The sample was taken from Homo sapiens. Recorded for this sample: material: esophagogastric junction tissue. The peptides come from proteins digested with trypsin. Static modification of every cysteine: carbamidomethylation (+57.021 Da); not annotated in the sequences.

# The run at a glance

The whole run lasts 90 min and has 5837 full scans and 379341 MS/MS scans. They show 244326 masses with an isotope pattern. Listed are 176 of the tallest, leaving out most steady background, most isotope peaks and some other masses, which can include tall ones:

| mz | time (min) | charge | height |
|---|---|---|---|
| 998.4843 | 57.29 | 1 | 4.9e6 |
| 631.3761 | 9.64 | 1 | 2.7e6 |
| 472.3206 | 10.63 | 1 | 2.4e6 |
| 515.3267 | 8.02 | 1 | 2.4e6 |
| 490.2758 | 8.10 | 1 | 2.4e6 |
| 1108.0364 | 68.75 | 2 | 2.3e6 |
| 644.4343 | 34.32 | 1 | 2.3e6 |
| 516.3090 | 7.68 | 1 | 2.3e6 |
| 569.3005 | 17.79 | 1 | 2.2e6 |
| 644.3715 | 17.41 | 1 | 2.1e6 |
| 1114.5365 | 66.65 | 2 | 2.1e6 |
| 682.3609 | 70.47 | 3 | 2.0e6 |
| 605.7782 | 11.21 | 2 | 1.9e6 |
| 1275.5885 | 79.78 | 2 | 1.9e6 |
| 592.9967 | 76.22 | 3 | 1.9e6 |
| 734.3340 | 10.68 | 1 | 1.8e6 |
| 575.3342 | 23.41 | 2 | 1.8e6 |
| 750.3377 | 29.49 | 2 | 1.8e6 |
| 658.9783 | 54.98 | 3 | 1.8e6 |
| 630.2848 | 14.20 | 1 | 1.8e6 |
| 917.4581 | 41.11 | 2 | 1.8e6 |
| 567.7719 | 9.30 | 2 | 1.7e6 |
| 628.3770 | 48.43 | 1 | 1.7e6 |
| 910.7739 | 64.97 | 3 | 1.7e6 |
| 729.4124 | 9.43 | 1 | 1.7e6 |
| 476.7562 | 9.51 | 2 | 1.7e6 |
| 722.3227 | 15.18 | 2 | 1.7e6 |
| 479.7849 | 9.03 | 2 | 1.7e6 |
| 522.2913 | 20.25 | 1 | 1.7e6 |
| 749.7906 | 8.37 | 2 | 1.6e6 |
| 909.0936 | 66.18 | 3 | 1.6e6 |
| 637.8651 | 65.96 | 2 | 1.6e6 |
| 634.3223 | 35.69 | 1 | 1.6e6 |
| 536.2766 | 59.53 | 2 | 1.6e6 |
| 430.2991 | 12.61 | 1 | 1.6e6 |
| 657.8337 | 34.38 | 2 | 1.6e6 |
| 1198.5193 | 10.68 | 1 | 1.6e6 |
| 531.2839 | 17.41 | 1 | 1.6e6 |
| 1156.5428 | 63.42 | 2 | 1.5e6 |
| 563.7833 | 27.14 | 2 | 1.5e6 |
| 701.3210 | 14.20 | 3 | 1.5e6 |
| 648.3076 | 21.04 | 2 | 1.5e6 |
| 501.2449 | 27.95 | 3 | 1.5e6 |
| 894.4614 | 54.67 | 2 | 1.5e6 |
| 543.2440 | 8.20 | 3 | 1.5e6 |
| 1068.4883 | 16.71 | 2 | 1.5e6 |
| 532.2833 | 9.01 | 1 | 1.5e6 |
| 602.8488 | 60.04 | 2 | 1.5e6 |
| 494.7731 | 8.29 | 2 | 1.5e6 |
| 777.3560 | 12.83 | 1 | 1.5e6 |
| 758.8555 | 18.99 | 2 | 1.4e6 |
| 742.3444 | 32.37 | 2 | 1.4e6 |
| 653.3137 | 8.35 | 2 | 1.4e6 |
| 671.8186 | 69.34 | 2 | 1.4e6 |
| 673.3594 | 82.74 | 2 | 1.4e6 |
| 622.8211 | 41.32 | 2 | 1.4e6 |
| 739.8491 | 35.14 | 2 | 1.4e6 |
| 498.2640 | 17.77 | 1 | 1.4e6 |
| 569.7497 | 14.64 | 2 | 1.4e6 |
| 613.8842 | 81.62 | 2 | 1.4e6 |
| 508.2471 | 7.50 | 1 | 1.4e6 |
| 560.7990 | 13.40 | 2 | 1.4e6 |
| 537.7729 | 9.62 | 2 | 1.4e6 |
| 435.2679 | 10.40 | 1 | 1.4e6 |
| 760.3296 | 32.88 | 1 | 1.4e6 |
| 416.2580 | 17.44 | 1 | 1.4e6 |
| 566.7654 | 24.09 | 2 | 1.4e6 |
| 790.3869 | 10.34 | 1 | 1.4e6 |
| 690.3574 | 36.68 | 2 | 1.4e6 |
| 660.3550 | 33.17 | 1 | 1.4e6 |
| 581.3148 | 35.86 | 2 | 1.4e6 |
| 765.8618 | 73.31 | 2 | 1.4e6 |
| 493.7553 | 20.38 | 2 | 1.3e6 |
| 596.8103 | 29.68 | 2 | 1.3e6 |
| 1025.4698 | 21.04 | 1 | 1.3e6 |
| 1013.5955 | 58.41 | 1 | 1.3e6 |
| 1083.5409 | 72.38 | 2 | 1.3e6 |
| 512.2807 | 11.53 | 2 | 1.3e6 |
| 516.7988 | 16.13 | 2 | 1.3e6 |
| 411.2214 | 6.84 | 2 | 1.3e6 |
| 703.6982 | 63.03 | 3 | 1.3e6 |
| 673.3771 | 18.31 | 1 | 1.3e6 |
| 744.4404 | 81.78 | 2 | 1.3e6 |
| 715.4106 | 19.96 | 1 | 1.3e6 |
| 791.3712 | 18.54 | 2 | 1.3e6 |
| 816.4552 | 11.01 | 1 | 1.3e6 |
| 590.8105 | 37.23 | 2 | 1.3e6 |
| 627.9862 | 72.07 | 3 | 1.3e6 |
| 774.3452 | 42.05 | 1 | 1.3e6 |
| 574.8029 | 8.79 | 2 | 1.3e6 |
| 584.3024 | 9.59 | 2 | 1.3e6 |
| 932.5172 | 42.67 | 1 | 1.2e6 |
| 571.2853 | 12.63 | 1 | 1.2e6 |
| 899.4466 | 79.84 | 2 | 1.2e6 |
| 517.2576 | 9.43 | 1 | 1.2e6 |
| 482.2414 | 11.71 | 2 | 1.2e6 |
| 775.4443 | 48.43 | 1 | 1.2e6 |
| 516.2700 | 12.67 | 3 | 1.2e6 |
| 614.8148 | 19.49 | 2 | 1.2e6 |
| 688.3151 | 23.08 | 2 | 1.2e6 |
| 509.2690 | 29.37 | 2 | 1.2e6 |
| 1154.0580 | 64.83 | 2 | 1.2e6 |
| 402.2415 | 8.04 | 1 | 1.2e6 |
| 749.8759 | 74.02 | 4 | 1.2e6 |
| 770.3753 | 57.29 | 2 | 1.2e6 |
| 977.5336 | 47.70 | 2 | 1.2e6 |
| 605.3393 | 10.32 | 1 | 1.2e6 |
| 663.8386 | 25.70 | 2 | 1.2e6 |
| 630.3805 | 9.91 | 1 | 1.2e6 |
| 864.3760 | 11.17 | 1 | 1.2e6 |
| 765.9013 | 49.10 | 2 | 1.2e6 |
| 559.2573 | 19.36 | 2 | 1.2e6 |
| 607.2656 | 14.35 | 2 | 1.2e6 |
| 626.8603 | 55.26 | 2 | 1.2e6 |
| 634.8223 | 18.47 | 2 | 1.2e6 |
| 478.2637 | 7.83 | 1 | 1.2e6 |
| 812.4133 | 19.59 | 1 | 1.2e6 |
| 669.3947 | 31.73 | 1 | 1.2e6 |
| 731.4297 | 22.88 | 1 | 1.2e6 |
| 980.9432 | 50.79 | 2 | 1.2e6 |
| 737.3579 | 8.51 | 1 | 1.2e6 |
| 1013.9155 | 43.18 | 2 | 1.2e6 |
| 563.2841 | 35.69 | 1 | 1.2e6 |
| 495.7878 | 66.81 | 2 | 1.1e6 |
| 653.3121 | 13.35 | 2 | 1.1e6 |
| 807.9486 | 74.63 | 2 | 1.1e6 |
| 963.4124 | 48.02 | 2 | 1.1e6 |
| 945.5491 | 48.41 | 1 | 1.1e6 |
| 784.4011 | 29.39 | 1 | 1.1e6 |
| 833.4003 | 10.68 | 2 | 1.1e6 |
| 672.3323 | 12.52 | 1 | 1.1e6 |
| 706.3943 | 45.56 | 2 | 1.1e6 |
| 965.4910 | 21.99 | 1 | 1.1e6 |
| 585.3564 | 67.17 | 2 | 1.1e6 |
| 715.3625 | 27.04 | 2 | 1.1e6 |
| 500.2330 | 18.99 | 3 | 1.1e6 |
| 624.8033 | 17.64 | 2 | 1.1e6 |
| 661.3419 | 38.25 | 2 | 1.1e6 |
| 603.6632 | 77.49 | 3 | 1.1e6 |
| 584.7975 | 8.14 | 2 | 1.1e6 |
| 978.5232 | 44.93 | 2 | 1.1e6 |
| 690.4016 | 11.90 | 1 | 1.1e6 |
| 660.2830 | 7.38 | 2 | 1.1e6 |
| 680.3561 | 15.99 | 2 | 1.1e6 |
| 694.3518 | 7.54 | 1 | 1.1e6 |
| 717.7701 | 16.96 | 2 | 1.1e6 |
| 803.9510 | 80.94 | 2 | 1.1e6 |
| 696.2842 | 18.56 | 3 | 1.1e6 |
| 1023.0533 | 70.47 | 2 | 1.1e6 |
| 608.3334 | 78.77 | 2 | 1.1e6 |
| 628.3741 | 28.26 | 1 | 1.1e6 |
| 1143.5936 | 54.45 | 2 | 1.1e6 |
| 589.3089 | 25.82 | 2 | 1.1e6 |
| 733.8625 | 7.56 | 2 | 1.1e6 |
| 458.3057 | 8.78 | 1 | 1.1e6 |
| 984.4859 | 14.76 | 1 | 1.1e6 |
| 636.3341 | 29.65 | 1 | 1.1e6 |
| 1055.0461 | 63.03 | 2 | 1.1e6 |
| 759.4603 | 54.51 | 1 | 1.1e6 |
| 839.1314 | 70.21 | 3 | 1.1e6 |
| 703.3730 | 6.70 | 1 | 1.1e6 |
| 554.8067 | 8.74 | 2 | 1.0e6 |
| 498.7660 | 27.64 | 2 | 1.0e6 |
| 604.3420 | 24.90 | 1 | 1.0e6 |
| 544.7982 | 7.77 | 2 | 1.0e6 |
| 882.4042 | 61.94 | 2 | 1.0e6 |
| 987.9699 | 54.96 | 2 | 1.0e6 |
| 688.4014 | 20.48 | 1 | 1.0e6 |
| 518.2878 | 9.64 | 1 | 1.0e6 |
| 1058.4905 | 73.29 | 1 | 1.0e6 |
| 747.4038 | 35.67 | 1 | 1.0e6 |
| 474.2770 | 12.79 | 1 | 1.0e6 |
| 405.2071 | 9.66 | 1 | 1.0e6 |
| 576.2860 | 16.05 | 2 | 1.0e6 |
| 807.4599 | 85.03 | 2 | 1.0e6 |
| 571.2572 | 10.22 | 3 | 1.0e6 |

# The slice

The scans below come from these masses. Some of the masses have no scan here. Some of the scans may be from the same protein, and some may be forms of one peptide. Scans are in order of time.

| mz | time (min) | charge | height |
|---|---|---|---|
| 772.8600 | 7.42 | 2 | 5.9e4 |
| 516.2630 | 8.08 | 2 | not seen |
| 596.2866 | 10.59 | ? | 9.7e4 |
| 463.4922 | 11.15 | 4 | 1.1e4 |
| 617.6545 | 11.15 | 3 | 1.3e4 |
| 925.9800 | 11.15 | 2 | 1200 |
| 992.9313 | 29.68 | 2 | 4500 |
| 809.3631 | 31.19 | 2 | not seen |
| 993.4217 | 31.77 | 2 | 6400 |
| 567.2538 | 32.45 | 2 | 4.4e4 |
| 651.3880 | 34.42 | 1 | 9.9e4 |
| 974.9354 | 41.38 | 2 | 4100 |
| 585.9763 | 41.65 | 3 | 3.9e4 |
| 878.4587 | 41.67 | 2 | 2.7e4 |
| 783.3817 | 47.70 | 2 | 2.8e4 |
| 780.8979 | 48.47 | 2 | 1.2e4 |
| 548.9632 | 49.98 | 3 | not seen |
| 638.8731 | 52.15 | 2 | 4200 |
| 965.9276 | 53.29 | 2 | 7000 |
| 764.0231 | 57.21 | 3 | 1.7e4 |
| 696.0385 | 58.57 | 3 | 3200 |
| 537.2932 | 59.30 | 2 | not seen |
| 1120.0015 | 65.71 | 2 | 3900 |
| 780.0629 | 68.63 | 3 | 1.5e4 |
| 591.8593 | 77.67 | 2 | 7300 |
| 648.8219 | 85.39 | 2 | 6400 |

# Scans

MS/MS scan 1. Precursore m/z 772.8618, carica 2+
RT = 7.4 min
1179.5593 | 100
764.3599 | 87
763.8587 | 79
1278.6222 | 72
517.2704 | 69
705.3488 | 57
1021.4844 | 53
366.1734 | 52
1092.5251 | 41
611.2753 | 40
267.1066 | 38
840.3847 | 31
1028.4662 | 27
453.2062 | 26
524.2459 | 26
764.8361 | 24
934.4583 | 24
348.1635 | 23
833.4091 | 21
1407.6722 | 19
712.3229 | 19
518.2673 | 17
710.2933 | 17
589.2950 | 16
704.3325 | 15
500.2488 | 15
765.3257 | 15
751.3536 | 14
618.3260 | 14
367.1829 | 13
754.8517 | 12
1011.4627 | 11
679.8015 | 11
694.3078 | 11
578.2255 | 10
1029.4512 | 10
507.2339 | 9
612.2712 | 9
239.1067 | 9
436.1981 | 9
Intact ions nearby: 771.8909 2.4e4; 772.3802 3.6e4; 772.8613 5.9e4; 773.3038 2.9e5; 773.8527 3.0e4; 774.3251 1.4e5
Putative peptide: HEVSASTQSTPASSR
Match confidence: 99%
Fragment assignments: y5 = 517.27; y6 +T = 618.33; y7 +S = 705.35; y8 +Q = 833.41; y9 +T = 934.46; y10 +S = 1021.48; y11 +A = 1092.53; y12 +S = 1179.56; y13 +V = 1278.62; y14 +E = 1407.67; y14^2 = 704.33; b2 +HE = 267.11; b3 +V = 366.17; b4 +S = 453.21; b5 +A = 524.25; b6 +S = 611.28; b7 +T = 712.32; b8 +Q = 840.38; b10 +ST = 1028.47; y5-17 = 500.25; b3-18 = 348.16; b7-18 = 694.31; prec-18^2 = 763.86; prec-17^2 = 764.36

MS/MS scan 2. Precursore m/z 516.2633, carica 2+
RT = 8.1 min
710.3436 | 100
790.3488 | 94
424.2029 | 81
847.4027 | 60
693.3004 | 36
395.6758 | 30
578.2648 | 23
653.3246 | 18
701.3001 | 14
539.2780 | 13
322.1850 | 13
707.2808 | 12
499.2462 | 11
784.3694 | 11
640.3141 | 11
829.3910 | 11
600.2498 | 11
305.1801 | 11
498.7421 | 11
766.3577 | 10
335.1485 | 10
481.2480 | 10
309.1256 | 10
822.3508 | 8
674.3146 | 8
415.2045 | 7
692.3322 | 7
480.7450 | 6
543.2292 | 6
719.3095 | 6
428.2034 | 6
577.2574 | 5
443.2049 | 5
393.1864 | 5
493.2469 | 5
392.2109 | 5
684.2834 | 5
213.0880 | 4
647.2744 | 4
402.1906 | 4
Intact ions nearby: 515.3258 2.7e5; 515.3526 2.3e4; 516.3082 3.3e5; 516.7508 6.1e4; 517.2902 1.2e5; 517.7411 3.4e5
Putative peptide: no reliable match

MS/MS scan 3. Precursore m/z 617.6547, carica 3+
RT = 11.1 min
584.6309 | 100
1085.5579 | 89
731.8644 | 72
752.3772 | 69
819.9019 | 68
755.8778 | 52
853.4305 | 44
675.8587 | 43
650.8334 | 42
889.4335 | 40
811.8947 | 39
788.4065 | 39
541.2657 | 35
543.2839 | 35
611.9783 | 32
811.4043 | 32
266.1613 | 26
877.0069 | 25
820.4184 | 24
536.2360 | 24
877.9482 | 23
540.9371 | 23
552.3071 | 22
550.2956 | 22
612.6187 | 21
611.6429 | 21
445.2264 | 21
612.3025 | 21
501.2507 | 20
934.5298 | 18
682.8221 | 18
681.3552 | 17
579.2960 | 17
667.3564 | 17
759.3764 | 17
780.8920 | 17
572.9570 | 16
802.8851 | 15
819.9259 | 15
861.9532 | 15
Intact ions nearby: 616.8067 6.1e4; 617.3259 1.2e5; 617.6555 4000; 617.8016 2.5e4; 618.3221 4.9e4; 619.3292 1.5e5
Putative peptide: VLQCHKPVHAEYLEK
Match confidence: 99%
Fragment assignments: y4 = 552.31; y5 +E = 681.36; y6 +A = 752.38; y7 +H = 889.43; y7^2 = 445.23; y9 +PV = 1085.56; y9^2 = 543.28; y11^2 +HK = 675.86; y12^2 +C = 755.88; y13^2 +Q = 819.90; y14^3 +L = 584.63; b4 = 501.25; b9^2 = 550.30; b12^2 +AEY = 731.86; b13^2 +L = 788.41; y11-17^2 = 667.36; y13-17^2 = 811.40; prec-18^3 = 611.64; prec-17^3 = 611.98; int(HK) = 266.16

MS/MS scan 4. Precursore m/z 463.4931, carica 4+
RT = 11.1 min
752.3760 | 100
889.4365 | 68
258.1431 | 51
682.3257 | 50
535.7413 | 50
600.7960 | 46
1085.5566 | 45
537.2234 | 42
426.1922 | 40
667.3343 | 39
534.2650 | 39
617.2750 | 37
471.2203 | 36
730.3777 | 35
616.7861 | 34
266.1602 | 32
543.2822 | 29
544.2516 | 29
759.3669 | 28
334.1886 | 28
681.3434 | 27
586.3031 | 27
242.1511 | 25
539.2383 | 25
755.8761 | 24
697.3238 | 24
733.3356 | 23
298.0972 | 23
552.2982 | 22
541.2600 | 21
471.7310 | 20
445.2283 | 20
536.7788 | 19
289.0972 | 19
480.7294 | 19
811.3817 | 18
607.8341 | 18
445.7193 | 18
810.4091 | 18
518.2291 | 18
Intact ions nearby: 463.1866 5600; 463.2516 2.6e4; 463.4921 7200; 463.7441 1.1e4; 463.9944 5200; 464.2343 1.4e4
Same neutral mass as scan 3, in a different charge state and at about the same time. Shared peaks include that scan's y4, y5, y6, y7, y7^2, y9, y9^2 and y12^2.
Putative peptide: VLQCHKPVHAEYLEK
Match confidence: 90%
Fragment assignments: y4 = 552.30; y5 +E = 681.34; y6 +A = 752.38; y7 +H = 889.44; y7^2 = 445.23; y9 +PV = 1085.56; y9^2 = 543.28; y12^2 +CHK = 755.88; y2-18 = 258.14; y11-17^2 = 667.33; y13-17^2 = 811.38; int(PVH) = 334.19; int(CHK) = 426.19; int(PVHAE) = 534.27; int(LQCH) = 539.24; int(PVHAEY) = 697.32

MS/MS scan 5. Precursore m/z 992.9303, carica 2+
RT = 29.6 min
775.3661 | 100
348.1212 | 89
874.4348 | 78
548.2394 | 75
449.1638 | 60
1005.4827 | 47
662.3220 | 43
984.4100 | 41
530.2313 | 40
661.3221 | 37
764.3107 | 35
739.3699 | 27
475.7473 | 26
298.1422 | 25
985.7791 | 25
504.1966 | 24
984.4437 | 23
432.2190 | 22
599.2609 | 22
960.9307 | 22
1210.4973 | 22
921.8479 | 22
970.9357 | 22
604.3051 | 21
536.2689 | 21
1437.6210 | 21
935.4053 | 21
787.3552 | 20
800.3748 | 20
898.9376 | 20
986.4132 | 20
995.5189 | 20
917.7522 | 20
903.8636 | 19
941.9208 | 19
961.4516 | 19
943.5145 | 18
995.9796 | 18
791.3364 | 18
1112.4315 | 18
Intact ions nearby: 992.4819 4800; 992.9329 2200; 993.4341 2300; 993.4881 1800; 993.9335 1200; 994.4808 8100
Putative peptide: M(ox)AETVDTSEMVNGATEQR
Match confidence: 99%
Fragment assignments: y3 +EQR = 432.22; y5 +AT = 604.31; y6 +G = 661.32; y7 +N = 775.37; y8 +V = 874.43; y9 +M = 1005.48; y13 = 1437.62; b3 +M(ox)AE = 348.12; b4 +T = 449.16; b5 +V = 548.24; b7 +DT = 764.31; b11 = 1210.50; b5-18 = 530.23; b6-64 = 599.26; prec-64^2 = 960.93; prec-17^2 = 984.41

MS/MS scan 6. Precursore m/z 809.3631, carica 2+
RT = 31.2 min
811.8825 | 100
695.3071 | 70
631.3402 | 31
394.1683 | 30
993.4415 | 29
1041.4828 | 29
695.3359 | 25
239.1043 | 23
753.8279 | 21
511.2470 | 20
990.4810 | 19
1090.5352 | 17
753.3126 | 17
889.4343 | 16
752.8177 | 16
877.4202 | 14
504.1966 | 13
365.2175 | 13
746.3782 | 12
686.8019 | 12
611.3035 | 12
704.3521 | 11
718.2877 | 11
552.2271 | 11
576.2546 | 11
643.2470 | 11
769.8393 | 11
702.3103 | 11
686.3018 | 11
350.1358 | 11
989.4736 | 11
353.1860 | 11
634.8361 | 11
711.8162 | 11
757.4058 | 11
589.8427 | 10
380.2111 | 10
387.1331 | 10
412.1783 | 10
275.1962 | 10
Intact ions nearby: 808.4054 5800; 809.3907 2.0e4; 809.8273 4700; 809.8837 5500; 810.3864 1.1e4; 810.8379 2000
Putative peptide: IDYGEYMDKN(deam)NVR
Match confidence: 60%
Close rivals: IDYGEYMDKNN(deam)VR (confidence 25%); none of these (confidence 15%)
Same sequence; the site is what is uncertain.
Fragment assignments, taking the likeliest candidate: y5 = 631.34; y6 +D = 746.38; y7 +M = 877.42; y11^2 = 695.31; y12^2 +D = 752.82; y9-18^2 = 576.25; y11-18^2 = 686.30; y11-17^2 = 686.80; int(YGE) = 350.14; y12^2+i = 753.31

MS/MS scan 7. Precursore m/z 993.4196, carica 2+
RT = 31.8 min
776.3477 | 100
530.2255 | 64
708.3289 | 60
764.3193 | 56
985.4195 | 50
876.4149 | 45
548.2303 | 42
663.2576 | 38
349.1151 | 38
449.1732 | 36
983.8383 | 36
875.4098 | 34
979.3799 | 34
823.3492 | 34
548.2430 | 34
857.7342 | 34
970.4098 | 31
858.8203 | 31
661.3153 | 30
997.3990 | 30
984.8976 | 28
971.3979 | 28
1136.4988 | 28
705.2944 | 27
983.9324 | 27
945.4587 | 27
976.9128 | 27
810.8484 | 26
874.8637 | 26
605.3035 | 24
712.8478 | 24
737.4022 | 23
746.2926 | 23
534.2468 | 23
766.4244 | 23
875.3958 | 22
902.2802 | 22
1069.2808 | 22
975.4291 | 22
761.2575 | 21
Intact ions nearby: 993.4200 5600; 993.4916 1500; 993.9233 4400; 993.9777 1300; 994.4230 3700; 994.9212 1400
Putative peptide: M(ox)AETVDTSEMVN(deam)GATEQR
Match confidence: 50%
Close rivals: M(ox)AETVDTSEMVNGATEQR(cit) (confidence 15%); none of these (confidence 35%)
Same sequence; the site is what is uncertain.
Fragment assignments, taking the likeliest candidate: y6 = 661.32; y7 +N(deam) = 776.35; y8 +V = 875.41; b4 = 449.17; b5 +V = 548.24; b6 +D = 663.26; b7 +T = 764.32; y15-18^2 = 810.85; y16-18^2 = 875.40; b5-18 = 530.23; b7-18 = 746.29; prec-17^2 = 984.90

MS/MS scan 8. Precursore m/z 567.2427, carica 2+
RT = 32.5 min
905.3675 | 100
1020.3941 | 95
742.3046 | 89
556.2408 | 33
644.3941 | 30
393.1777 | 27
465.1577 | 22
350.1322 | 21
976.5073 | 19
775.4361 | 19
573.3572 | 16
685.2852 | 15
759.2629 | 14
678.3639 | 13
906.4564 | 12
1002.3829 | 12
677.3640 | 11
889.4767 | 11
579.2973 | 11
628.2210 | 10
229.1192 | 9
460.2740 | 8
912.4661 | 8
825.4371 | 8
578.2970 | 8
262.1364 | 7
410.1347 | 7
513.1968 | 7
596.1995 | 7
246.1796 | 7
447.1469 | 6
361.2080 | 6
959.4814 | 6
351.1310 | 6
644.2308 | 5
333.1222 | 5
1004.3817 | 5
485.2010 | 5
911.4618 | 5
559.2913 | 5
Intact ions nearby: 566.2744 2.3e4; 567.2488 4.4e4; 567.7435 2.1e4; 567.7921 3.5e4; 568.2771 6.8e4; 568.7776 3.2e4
Putative peptide: IDYGEYMDK
Match confidence: 99%
Fragment assignments: y2 +DK = 262.14; y3 +M = 393.18; y4 +Y = 556.24; y5 +E = 685.29; y6 +G = 742.30; y7 +Y = 905.37; y8 +D = 1020.39; b2 +ID = 229.12; y8-18 = 1002.38; int(YGE) = 350.13; int(YMD) = 410.13; int(DYGE) = 465.16; int(YGEY) = 513.20
Probable co-eluting peptide: SASNMAIVDVK [z=2] - y2 = 246.18; y3 = 361.21; y4 = 460.27; y5 = 573.36; y6 = 644.39; y7 = 775.44; y8 = 889.48; y9 = 976.51

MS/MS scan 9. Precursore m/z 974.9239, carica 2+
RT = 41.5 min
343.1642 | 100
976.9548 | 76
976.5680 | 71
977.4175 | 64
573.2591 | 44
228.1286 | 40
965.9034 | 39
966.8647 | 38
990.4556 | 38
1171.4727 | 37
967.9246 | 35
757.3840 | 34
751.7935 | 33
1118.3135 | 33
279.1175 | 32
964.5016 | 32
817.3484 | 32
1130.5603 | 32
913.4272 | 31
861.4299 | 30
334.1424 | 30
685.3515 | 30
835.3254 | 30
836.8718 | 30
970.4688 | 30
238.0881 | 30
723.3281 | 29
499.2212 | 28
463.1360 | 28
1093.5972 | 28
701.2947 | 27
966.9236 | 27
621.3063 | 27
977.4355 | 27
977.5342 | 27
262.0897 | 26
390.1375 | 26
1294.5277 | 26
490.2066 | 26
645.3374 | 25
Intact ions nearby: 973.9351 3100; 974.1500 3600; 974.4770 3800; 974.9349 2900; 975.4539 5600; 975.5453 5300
Putative peptide: no reliable match

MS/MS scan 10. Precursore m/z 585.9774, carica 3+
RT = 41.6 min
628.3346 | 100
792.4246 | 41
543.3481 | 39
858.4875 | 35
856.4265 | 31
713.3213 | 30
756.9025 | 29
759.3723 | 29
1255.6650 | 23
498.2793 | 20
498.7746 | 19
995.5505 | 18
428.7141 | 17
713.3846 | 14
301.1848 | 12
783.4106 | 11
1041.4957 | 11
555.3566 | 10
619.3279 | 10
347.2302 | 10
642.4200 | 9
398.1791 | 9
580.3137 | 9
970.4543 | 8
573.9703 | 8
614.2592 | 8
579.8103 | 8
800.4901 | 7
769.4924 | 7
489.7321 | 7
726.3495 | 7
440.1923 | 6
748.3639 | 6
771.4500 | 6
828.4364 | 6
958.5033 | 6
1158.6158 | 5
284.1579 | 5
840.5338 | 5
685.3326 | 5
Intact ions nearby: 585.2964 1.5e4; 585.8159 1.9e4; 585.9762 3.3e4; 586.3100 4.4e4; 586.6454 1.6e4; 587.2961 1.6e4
Putative peptide: TAASGIPYHSEVPVSLK
Match confidence: 99%
Fragment assignments: y3 +SLK = 347.23; y5 +PV = 543.35; y6 +V = 642.42; y7 +E = 771.45; y8 +S = 858.49; y9 +H = 995.55; y9^2 = 498.28; y10 +Y = 1158.62; y10^2 = 579.81; y11 +P = 1255.67; y11^2 = 628.33; y13^2 +GI = 713.38; y14^2 +S = 756.90; y15^2 +A = 792.42; y11-18^2 = 619.33; y15-18^2 = 783.41; prec-17^3 = 580.31; int(PVS) = 284.16; int(PYH) = 398.18; int(PYHSE) = 614.26; int(PYHSEV) = 713.32

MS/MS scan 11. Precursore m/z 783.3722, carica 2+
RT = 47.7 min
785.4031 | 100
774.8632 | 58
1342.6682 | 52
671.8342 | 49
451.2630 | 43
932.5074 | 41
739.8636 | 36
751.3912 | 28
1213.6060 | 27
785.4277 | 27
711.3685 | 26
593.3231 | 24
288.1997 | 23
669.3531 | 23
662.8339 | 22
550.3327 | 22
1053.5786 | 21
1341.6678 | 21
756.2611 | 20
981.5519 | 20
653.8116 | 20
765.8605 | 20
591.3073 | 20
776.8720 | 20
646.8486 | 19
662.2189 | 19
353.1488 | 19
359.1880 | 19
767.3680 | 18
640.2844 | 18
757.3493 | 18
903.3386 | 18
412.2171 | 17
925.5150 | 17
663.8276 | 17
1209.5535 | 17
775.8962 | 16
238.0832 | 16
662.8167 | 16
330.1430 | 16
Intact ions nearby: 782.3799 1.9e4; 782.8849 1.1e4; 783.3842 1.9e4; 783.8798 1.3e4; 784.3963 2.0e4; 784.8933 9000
Putative peptide: SHQCQDFIVYLR
Match confidence: 99%
Fragment assignments: y2 +LR = 288.20; y3 +Y = 451.26; y4 +V = 550.33; y7 +DFI = 925.52; y8 +Q = 1053.58; y9 +C = 1213.61; y10 +Q = 1341.67; y11^2 +H = 739.86; b6 = 756.26; b7 +F = 903.34; y10-17^2 = 662.82; prec-17^2 = 774.86

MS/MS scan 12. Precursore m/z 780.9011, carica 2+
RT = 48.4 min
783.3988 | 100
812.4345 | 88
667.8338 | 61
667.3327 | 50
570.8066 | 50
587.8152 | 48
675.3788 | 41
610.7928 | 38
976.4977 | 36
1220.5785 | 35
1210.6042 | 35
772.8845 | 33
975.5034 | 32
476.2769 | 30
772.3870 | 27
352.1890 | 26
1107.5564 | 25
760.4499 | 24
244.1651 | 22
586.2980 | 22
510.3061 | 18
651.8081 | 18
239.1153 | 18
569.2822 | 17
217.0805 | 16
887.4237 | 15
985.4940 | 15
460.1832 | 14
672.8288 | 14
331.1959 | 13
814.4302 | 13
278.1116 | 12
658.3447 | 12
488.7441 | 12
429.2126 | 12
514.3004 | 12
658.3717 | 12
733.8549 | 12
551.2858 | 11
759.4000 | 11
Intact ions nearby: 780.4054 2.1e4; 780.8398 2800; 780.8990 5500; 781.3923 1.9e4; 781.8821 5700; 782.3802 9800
Putative peptide: NLLNMYHQALSTR
Match confidence: 99%
Fragment assignments: y4 = 476.28; y6 +QA = 675.38; y7 +H = 812.43; y8 +Y = 975.50; y10 +NM = 1220.58; y10^2 = 610.79; y11^2 +L = 667.33; b5 = 586.30; y6-17 = 658.34; prec-17^2 = 772.39; y11^2+i = 667.83; prec-17^2+i = 772.88

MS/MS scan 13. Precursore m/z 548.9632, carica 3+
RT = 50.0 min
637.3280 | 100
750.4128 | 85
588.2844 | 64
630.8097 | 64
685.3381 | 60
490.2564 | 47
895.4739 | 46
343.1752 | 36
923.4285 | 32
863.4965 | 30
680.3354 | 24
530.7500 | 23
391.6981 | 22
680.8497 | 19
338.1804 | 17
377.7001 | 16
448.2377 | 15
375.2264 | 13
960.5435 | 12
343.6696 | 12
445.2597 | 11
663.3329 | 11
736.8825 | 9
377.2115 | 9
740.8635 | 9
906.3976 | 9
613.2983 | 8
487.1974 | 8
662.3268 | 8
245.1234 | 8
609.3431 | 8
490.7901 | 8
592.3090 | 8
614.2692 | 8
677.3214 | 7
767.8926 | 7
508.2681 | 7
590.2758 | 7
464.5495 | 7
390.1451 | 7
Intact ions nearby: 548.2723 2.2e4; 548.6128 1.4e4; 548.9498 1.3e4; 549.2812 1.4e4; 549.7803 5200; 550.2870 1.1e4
Putative peptide: VVHHDPPLLFDLSR
Match confidence: 90%
Fragment assignments: y3 +LSR = 375.23; y4 +D = 490.26; y5 +F = 637.33; y6 +L = 750.41; y7 +L = 863.50; y8 +P = 960.54; b5 = 588.28; b6 +P = 685.34; b6^2 = 343.18; b7^2 +P = 391.70; b8 +L = 895.47; b8^2 = 448.24; y2-17 = 245.12

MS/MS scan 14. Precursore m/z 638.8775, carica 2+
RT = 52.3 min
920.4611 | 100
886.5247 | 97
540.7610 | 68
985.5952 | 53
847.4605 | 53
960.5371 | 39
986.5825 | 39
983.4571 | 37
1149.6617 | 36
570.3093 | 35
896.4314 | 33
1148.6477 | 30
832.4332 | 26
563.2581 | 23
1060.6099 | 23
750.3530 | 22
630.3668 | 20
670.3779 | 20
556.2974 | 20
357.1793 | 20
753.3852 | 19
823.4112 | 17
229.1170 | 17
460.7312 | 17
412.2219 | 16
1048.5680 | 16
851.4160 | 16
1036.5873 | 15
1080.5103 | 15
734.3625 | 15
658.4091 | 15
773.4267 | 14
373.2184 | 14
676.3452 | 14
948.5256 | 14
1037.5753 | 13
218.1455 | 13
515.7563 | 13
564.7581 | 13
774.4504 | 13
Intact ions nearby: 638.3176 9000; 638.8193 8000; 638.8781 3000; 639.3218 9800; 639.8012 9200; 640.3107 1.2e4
Putative peptide: KYVLDDLIVAK
Match confidence: 99%
Fragment assignments: y6 = 658.41; y7 +D = 773.43; y8 +L = 886.52; y9 +V = 985.60; y10 +Y = 1148.65; b6 = 734.36; b7 +L = 847.46; b8 +I = 960.54; b3-18 = 373.22; prec-17^2 = 630.37

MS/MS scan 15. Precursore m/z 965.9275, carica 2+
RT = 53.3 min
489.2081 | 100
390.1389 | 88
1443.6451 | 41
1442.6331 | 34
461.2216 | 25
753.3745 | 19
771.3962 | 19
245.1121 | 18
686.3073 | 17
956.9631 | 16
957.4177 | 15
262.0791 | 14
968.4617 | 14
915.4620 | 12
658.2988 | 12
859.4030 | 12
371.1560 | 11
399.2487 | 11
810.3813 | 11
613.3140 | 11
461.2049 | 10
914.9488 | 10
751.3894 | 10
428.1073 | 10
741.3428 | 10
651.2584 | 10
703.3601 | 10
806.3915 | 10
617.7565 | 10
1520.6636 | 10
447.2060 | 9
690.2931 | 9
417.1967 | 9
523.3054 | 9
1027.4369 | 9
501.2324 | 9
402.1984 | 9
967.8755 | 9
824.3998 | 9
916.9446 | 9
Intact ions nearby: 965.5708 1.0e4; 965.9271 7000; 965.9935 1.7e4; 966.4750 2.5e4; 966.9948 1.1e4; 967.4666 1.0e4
Putative peptide: TCQVPDSMTSAACFSLR
Match confidence: 90%
Fragment assignments: y6 = 753.37; y7 +A = 824.40; y13 = 1442.63; b2 +TC = 262.08; b3 +Q = 390.14; b4 +V = 489.21; y7-18 = 806.39; y8-18^2 = 447.21; prec-17^2 = 957.42; y13+i = 1443.65

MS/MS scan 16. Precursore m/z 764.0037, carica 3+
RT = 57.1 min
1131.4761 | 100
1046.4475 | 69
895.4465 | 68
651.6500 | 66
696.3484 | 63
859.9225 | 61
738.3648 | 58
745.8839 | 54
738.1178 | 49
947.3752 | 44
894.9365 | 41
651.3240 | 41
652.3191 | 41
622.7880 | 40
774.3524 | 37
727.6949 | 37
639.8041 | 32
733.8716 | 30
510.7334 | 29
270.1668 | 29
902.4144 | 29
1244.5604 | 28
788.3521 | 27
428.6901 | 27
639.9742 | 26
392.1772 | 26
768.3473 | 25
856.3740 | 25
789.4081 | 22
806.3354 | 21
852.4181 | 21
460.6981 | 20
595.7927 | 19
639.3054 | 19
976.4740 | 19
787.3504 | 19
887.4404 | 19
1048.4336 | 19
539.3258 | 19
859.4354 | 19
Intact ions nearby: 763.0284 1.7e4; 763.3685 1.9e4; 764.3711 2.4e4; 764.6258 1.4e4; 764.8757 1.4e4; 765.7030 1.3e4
Putative peptide: SWHNVYCVINN(deam)QEMGFYK
Match confidence: 50%
Close rivals: SWHNVYCVIN(deam)NQEMGFYK (confidence 35%); none of these (confidence 15%)
Same sequence; the site is what is uncertain.
Fragment assignments, taking the likeliest candidate: y6 = 774.35; y7 +Q = 902.41; y9 +NN(deam) = 1131.48; y10 +I = 1244.56; y10^2 = 622.79; b6 = 787.35; b7 +C = 947.38; b8 +V = 1046.45

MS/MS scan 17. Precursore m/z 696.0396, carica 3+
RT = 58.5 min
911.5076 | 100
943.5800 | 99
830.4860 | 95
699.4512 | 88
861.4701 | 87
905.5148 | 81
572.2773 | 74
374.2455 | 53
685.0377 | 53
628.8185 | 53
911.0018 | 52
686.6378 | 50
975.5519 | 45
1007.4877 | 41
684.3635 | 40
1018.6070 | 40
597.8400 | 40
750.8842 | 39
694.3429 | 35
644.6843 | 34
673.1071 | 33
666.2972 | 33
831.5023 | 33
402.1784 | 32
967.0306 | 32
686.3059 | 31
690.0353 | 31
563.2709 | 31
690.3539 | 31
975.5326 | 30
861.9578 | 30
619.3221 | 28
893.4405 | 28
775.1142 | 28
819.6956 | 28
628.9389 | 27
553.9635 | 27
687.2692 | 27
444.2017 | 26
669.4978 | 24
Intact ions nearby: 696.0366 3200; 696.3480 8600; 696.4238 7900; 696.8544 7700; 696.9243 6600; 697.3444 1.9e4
Putative peptide: HQVIIGDENHLMLIINAR
Match confidence: 90%
Fragment assignments: y6 = 699.45; y7 +M = 830.49; y8 +L = 943.58; y10^2 +NH = 597.84; y15^2 = 861.47; y16^2 +V = 911.00; b10^2 = 572.28; b11^2 +L = 628.82; b12^2 +M = 694.34; b13^2 +L = 750.88; b10-18^2 = 563.27; prec-18^3 = 690.04; y16^2+i = 911.51

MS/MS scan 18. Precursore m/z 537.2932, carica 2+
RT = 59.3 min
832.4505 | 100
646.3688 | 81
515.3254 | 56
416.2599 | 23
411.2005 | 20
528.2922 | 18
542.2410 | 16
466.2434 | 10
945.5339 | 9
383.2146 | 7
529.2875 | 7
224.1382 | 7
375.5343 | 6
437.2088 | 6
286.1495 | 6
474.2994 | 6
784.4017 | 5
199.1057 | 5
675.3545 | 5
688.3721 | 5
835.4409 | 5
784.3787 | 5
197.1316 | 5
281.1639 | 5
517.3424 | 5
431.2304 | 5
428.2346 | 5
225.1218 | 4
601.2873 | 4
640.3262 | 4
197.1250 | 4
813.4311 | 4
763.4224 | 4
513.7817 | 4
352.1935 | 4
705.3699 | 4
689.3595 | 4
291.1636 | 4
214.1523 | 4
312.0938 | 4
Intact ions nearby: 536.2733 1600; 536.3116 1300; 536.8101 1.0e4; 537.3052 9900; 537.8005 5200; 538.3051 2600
Putative peptide: QLWMVLQR
Match confidence: 99%
Fragment assignments: y3 +LQR = 416.26; y4 +V = 515.33; y5 +M = 646.37; y6 +W = 832.45; y7 +L = 945.53; b3 +QLW = 428.23; y2-17 = 286.15; b2-18 = 224.14; b2-17 = 225.12; b3-17 = 411.20; b4-17 = 542.24; b5-18 = 640.33; a2 = 214.15; prec-18^2 = 528.29

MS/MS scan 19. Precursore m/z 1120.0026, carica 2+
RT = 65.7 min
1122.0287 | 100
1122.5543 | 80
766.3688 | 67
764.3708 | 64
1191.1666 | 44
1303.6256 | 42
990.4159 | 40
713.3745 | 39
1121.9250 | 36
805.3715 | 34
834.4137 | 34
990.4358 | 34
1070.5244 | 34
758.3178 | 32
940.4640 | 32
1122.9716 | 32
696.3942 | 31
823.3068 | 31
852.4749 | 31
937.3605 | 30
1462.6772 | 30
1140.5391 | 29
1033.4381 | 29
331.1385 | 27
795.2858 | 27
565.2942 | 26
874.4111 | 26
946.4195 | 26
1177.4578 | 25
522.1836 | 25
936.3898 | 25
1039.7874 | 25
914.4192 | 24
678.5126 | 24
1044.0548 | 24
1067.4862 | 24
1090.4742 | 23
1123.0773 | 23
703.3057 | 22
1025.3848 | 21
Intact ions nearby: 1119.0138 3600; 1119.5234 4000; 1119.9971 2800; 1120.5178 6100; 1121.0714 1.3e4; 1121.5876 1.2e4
Putative peptide: SWGPYITCIQGLCANNNDR
Match confidence: 30%
Close rivals: none of these (confidence 70%)
Fragment assignments: y6 = 703.31; y9 +GLC = 1033.44; b3 +SWG = 331.14; y16-17^2 = 946.42; y18-18^2 = 1067.49

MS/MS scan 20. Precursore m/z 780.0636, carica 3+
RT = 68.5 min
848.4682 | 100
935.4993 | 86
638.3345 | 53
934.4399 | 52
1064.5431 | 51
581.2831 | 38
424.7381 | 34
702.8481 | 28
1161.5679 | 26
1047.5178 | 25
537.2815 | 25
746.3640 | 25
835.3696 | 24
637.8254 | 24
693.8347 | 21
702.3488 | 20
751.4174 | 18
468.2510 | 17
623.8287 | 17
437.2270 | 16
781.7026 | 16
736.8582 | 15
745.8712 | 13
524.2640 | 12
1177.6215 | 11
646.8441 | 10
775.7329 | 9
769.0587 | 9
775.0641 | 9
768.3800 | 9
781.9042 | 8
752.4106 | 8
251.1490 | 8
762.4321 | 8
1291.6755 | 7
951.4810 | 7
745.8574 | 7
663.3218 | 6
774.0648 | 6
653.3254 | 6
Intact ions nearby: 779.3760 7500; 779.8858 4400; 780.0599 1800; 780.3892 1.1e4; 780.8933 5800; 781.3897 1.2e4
Putative peptide: KGVEFPM(ox)ADLDALSPIHTPQR
Match confidence: 60%
Close rivals: none of these (confidence 40%)
Fragment assignments: y5 = 638.33; y6 +I = 751.42; y7 +P = 848.47; y7^2 = 424.74; y8 +S = 935.50; y8^2 = 468.25; b13^2 = 702.35; b14^2 +S = 745.86; b13-17^2 = 693.83; b14-18^2 = 736.86; prec-18^3 = 774.06; int(IH) = 251.15; b13^2+i = 702.85

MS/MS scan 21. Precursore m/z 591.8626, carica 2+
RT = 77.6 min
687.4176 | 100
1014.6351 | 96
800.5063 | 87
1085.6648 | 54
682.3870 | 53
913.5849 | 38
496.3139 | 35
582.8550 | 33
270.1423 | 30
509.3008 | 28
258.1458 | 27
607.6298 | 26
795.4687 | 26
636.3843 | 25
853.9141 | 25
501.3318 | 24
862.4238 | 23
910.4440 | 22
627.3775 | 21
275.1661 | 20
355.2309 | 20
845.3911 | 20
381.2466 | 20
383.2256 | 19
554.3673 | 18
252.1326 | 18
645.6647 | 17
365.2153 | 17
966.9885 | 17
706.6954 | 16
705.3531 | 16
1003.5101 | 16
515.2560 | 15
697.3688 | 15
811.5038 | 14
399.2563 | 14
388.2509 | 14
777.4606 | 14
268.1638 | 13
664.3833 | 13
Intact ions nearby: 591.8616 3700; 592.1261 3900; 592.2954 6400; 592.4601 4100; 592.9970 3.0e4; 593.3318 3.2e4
Putative peptide: unknown

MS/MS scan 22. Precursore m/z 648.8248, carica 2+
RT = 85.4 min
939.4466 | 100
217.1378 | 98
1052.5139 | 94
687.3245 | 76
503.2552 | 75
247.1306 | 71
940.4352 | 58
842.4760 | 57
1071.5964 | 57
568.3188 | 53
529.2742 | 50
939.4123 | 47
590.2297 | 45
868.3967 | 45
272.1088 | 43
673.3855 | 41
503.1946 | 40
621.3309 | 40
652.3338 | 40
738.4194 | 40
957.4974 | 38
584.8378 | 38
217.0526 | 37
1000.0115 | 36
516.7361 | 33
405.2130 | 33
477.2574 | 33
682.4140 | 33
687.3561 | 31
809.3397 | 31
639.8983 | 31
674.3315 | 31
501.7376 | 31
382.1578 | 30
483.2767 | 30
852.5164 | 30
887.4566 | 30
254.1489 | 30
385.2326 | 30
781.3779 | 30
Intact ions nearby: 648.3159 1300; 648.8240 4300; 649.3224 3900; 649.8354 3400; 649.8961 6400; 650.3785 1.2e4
Putative peptide: LMLASMFHSLF
Match confidence: 99%
Fragment assignments: y4 = 503.26; y6 +MF = 781.38; y7 +S = 868.40; y8 +A = 939.45; y9 +L = 1052.51; a2 = 217.14

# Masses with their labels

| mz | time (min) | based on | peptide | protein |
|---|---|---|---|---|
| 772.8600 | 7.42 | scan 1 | HEVSASTQSTPASSR | SPTBN1 |
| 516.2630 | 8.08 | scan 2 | unknown | - |
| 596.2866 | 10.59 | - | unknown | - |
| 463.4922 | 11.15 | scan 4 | VLQCHKPVHAEYLEK | NUDT4 (or a close relative) |
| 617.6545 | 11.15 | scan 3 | VLQCHKPVHAEYLEK | NUDT4 (or a close relative) |
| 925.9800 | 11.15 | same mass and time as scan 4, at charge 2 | VLQCHKPVHAEYLEK | NUDT4 (or a close relative) |
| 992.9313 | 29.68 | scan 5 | M(ox)AETVDTSEMVNGATEQR | SPTBN1 |
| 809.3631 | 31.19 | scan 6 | IDYGEYMDKN(deam)NVR (site uncertain) | SSBP1 |
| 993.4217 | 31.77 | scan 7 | M(ox)AETVDTSEMVN(deam)GATEQR (only a guess) | SPTBN1, if the peptide is right |
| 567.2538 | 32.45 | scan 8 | IDYGEYMDK | SSBP1 |
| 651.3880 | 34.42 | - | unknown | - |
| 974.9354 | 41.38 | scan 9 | unknown | - |
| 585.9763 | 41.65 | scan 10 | TAASGIPYHSEVPVSLK | SPTBN1 |
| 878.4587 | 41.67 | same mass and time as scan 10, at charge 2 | TAASGIPYHSEVPVSLK | SPTBN1 |
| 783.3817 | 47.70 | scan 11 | SHQCQDFIVYLR | ITGA8 |
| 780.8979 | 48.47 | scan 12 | NLLNMYHQALSTR | EXOC3 |
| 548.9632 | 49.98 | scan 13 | VVHHDPPLLFDLSR | ARSL |
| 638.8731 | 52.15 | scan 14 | KYVLDDLIVAK | EXOC3 |
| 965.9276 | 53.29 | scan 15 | TCQVPDSMTSAACFSLR | ITGA8 |
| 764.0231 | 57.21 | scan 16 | SWHNVYCVINN(deam)QEMGFYK (site uncertain) | SPTBN1 |
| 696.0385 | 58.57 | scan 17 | HQVIIGDENHLMLIINAR | ITGA8 |
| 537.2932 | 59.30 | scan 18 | QLWMVLQR | EXOC3 |
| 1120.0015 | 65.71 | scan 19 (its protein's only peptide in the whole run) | SWGPYITCIQGLCANNNDR (only a guess) | TCN1, if the peptide is right (rests on one peptide) |
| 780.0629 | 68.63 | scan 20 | KGVEFPM(ox)ADLDALSPIHTPQR (uncertain) | TOM1L2, if the peptide is right |
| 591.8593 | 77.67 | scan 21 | unknown | - |
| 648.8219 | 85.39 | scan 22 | LMLASMFHSLF | TRAPPC4 |

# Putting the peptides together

- Scans 1, 5, 10 and 16: 4 peptides of Spectrin beta chain, non-erythrocytic 1 (SPTBN1, Q01082). These scans cover residues 2141-2158, 2221-2238, 2242-2258 and 2311-2325 of its 2364 residues. Scan 7 may belong here too.
- Scans 6 and 8: 2 peptides of Single-stranded DNA-binding protein, mitochondrial (SSBP1, Q04837). These scans cover residues 114-126 of its 148 residues.
- Scans 11, 15 and 17: 3 peptides of Integrin alpha-8 (ITGA8, P53708). These scans cover residues 506-522, 577-588 and 660-677 of its 1063 residues.
- Scans 12, 14 and 18: 3 peptides of Exocyst complex component 3 (EXOC3, O60645). These scans cover residues 190-197, 284-294 and 310-322 of its 745 residues.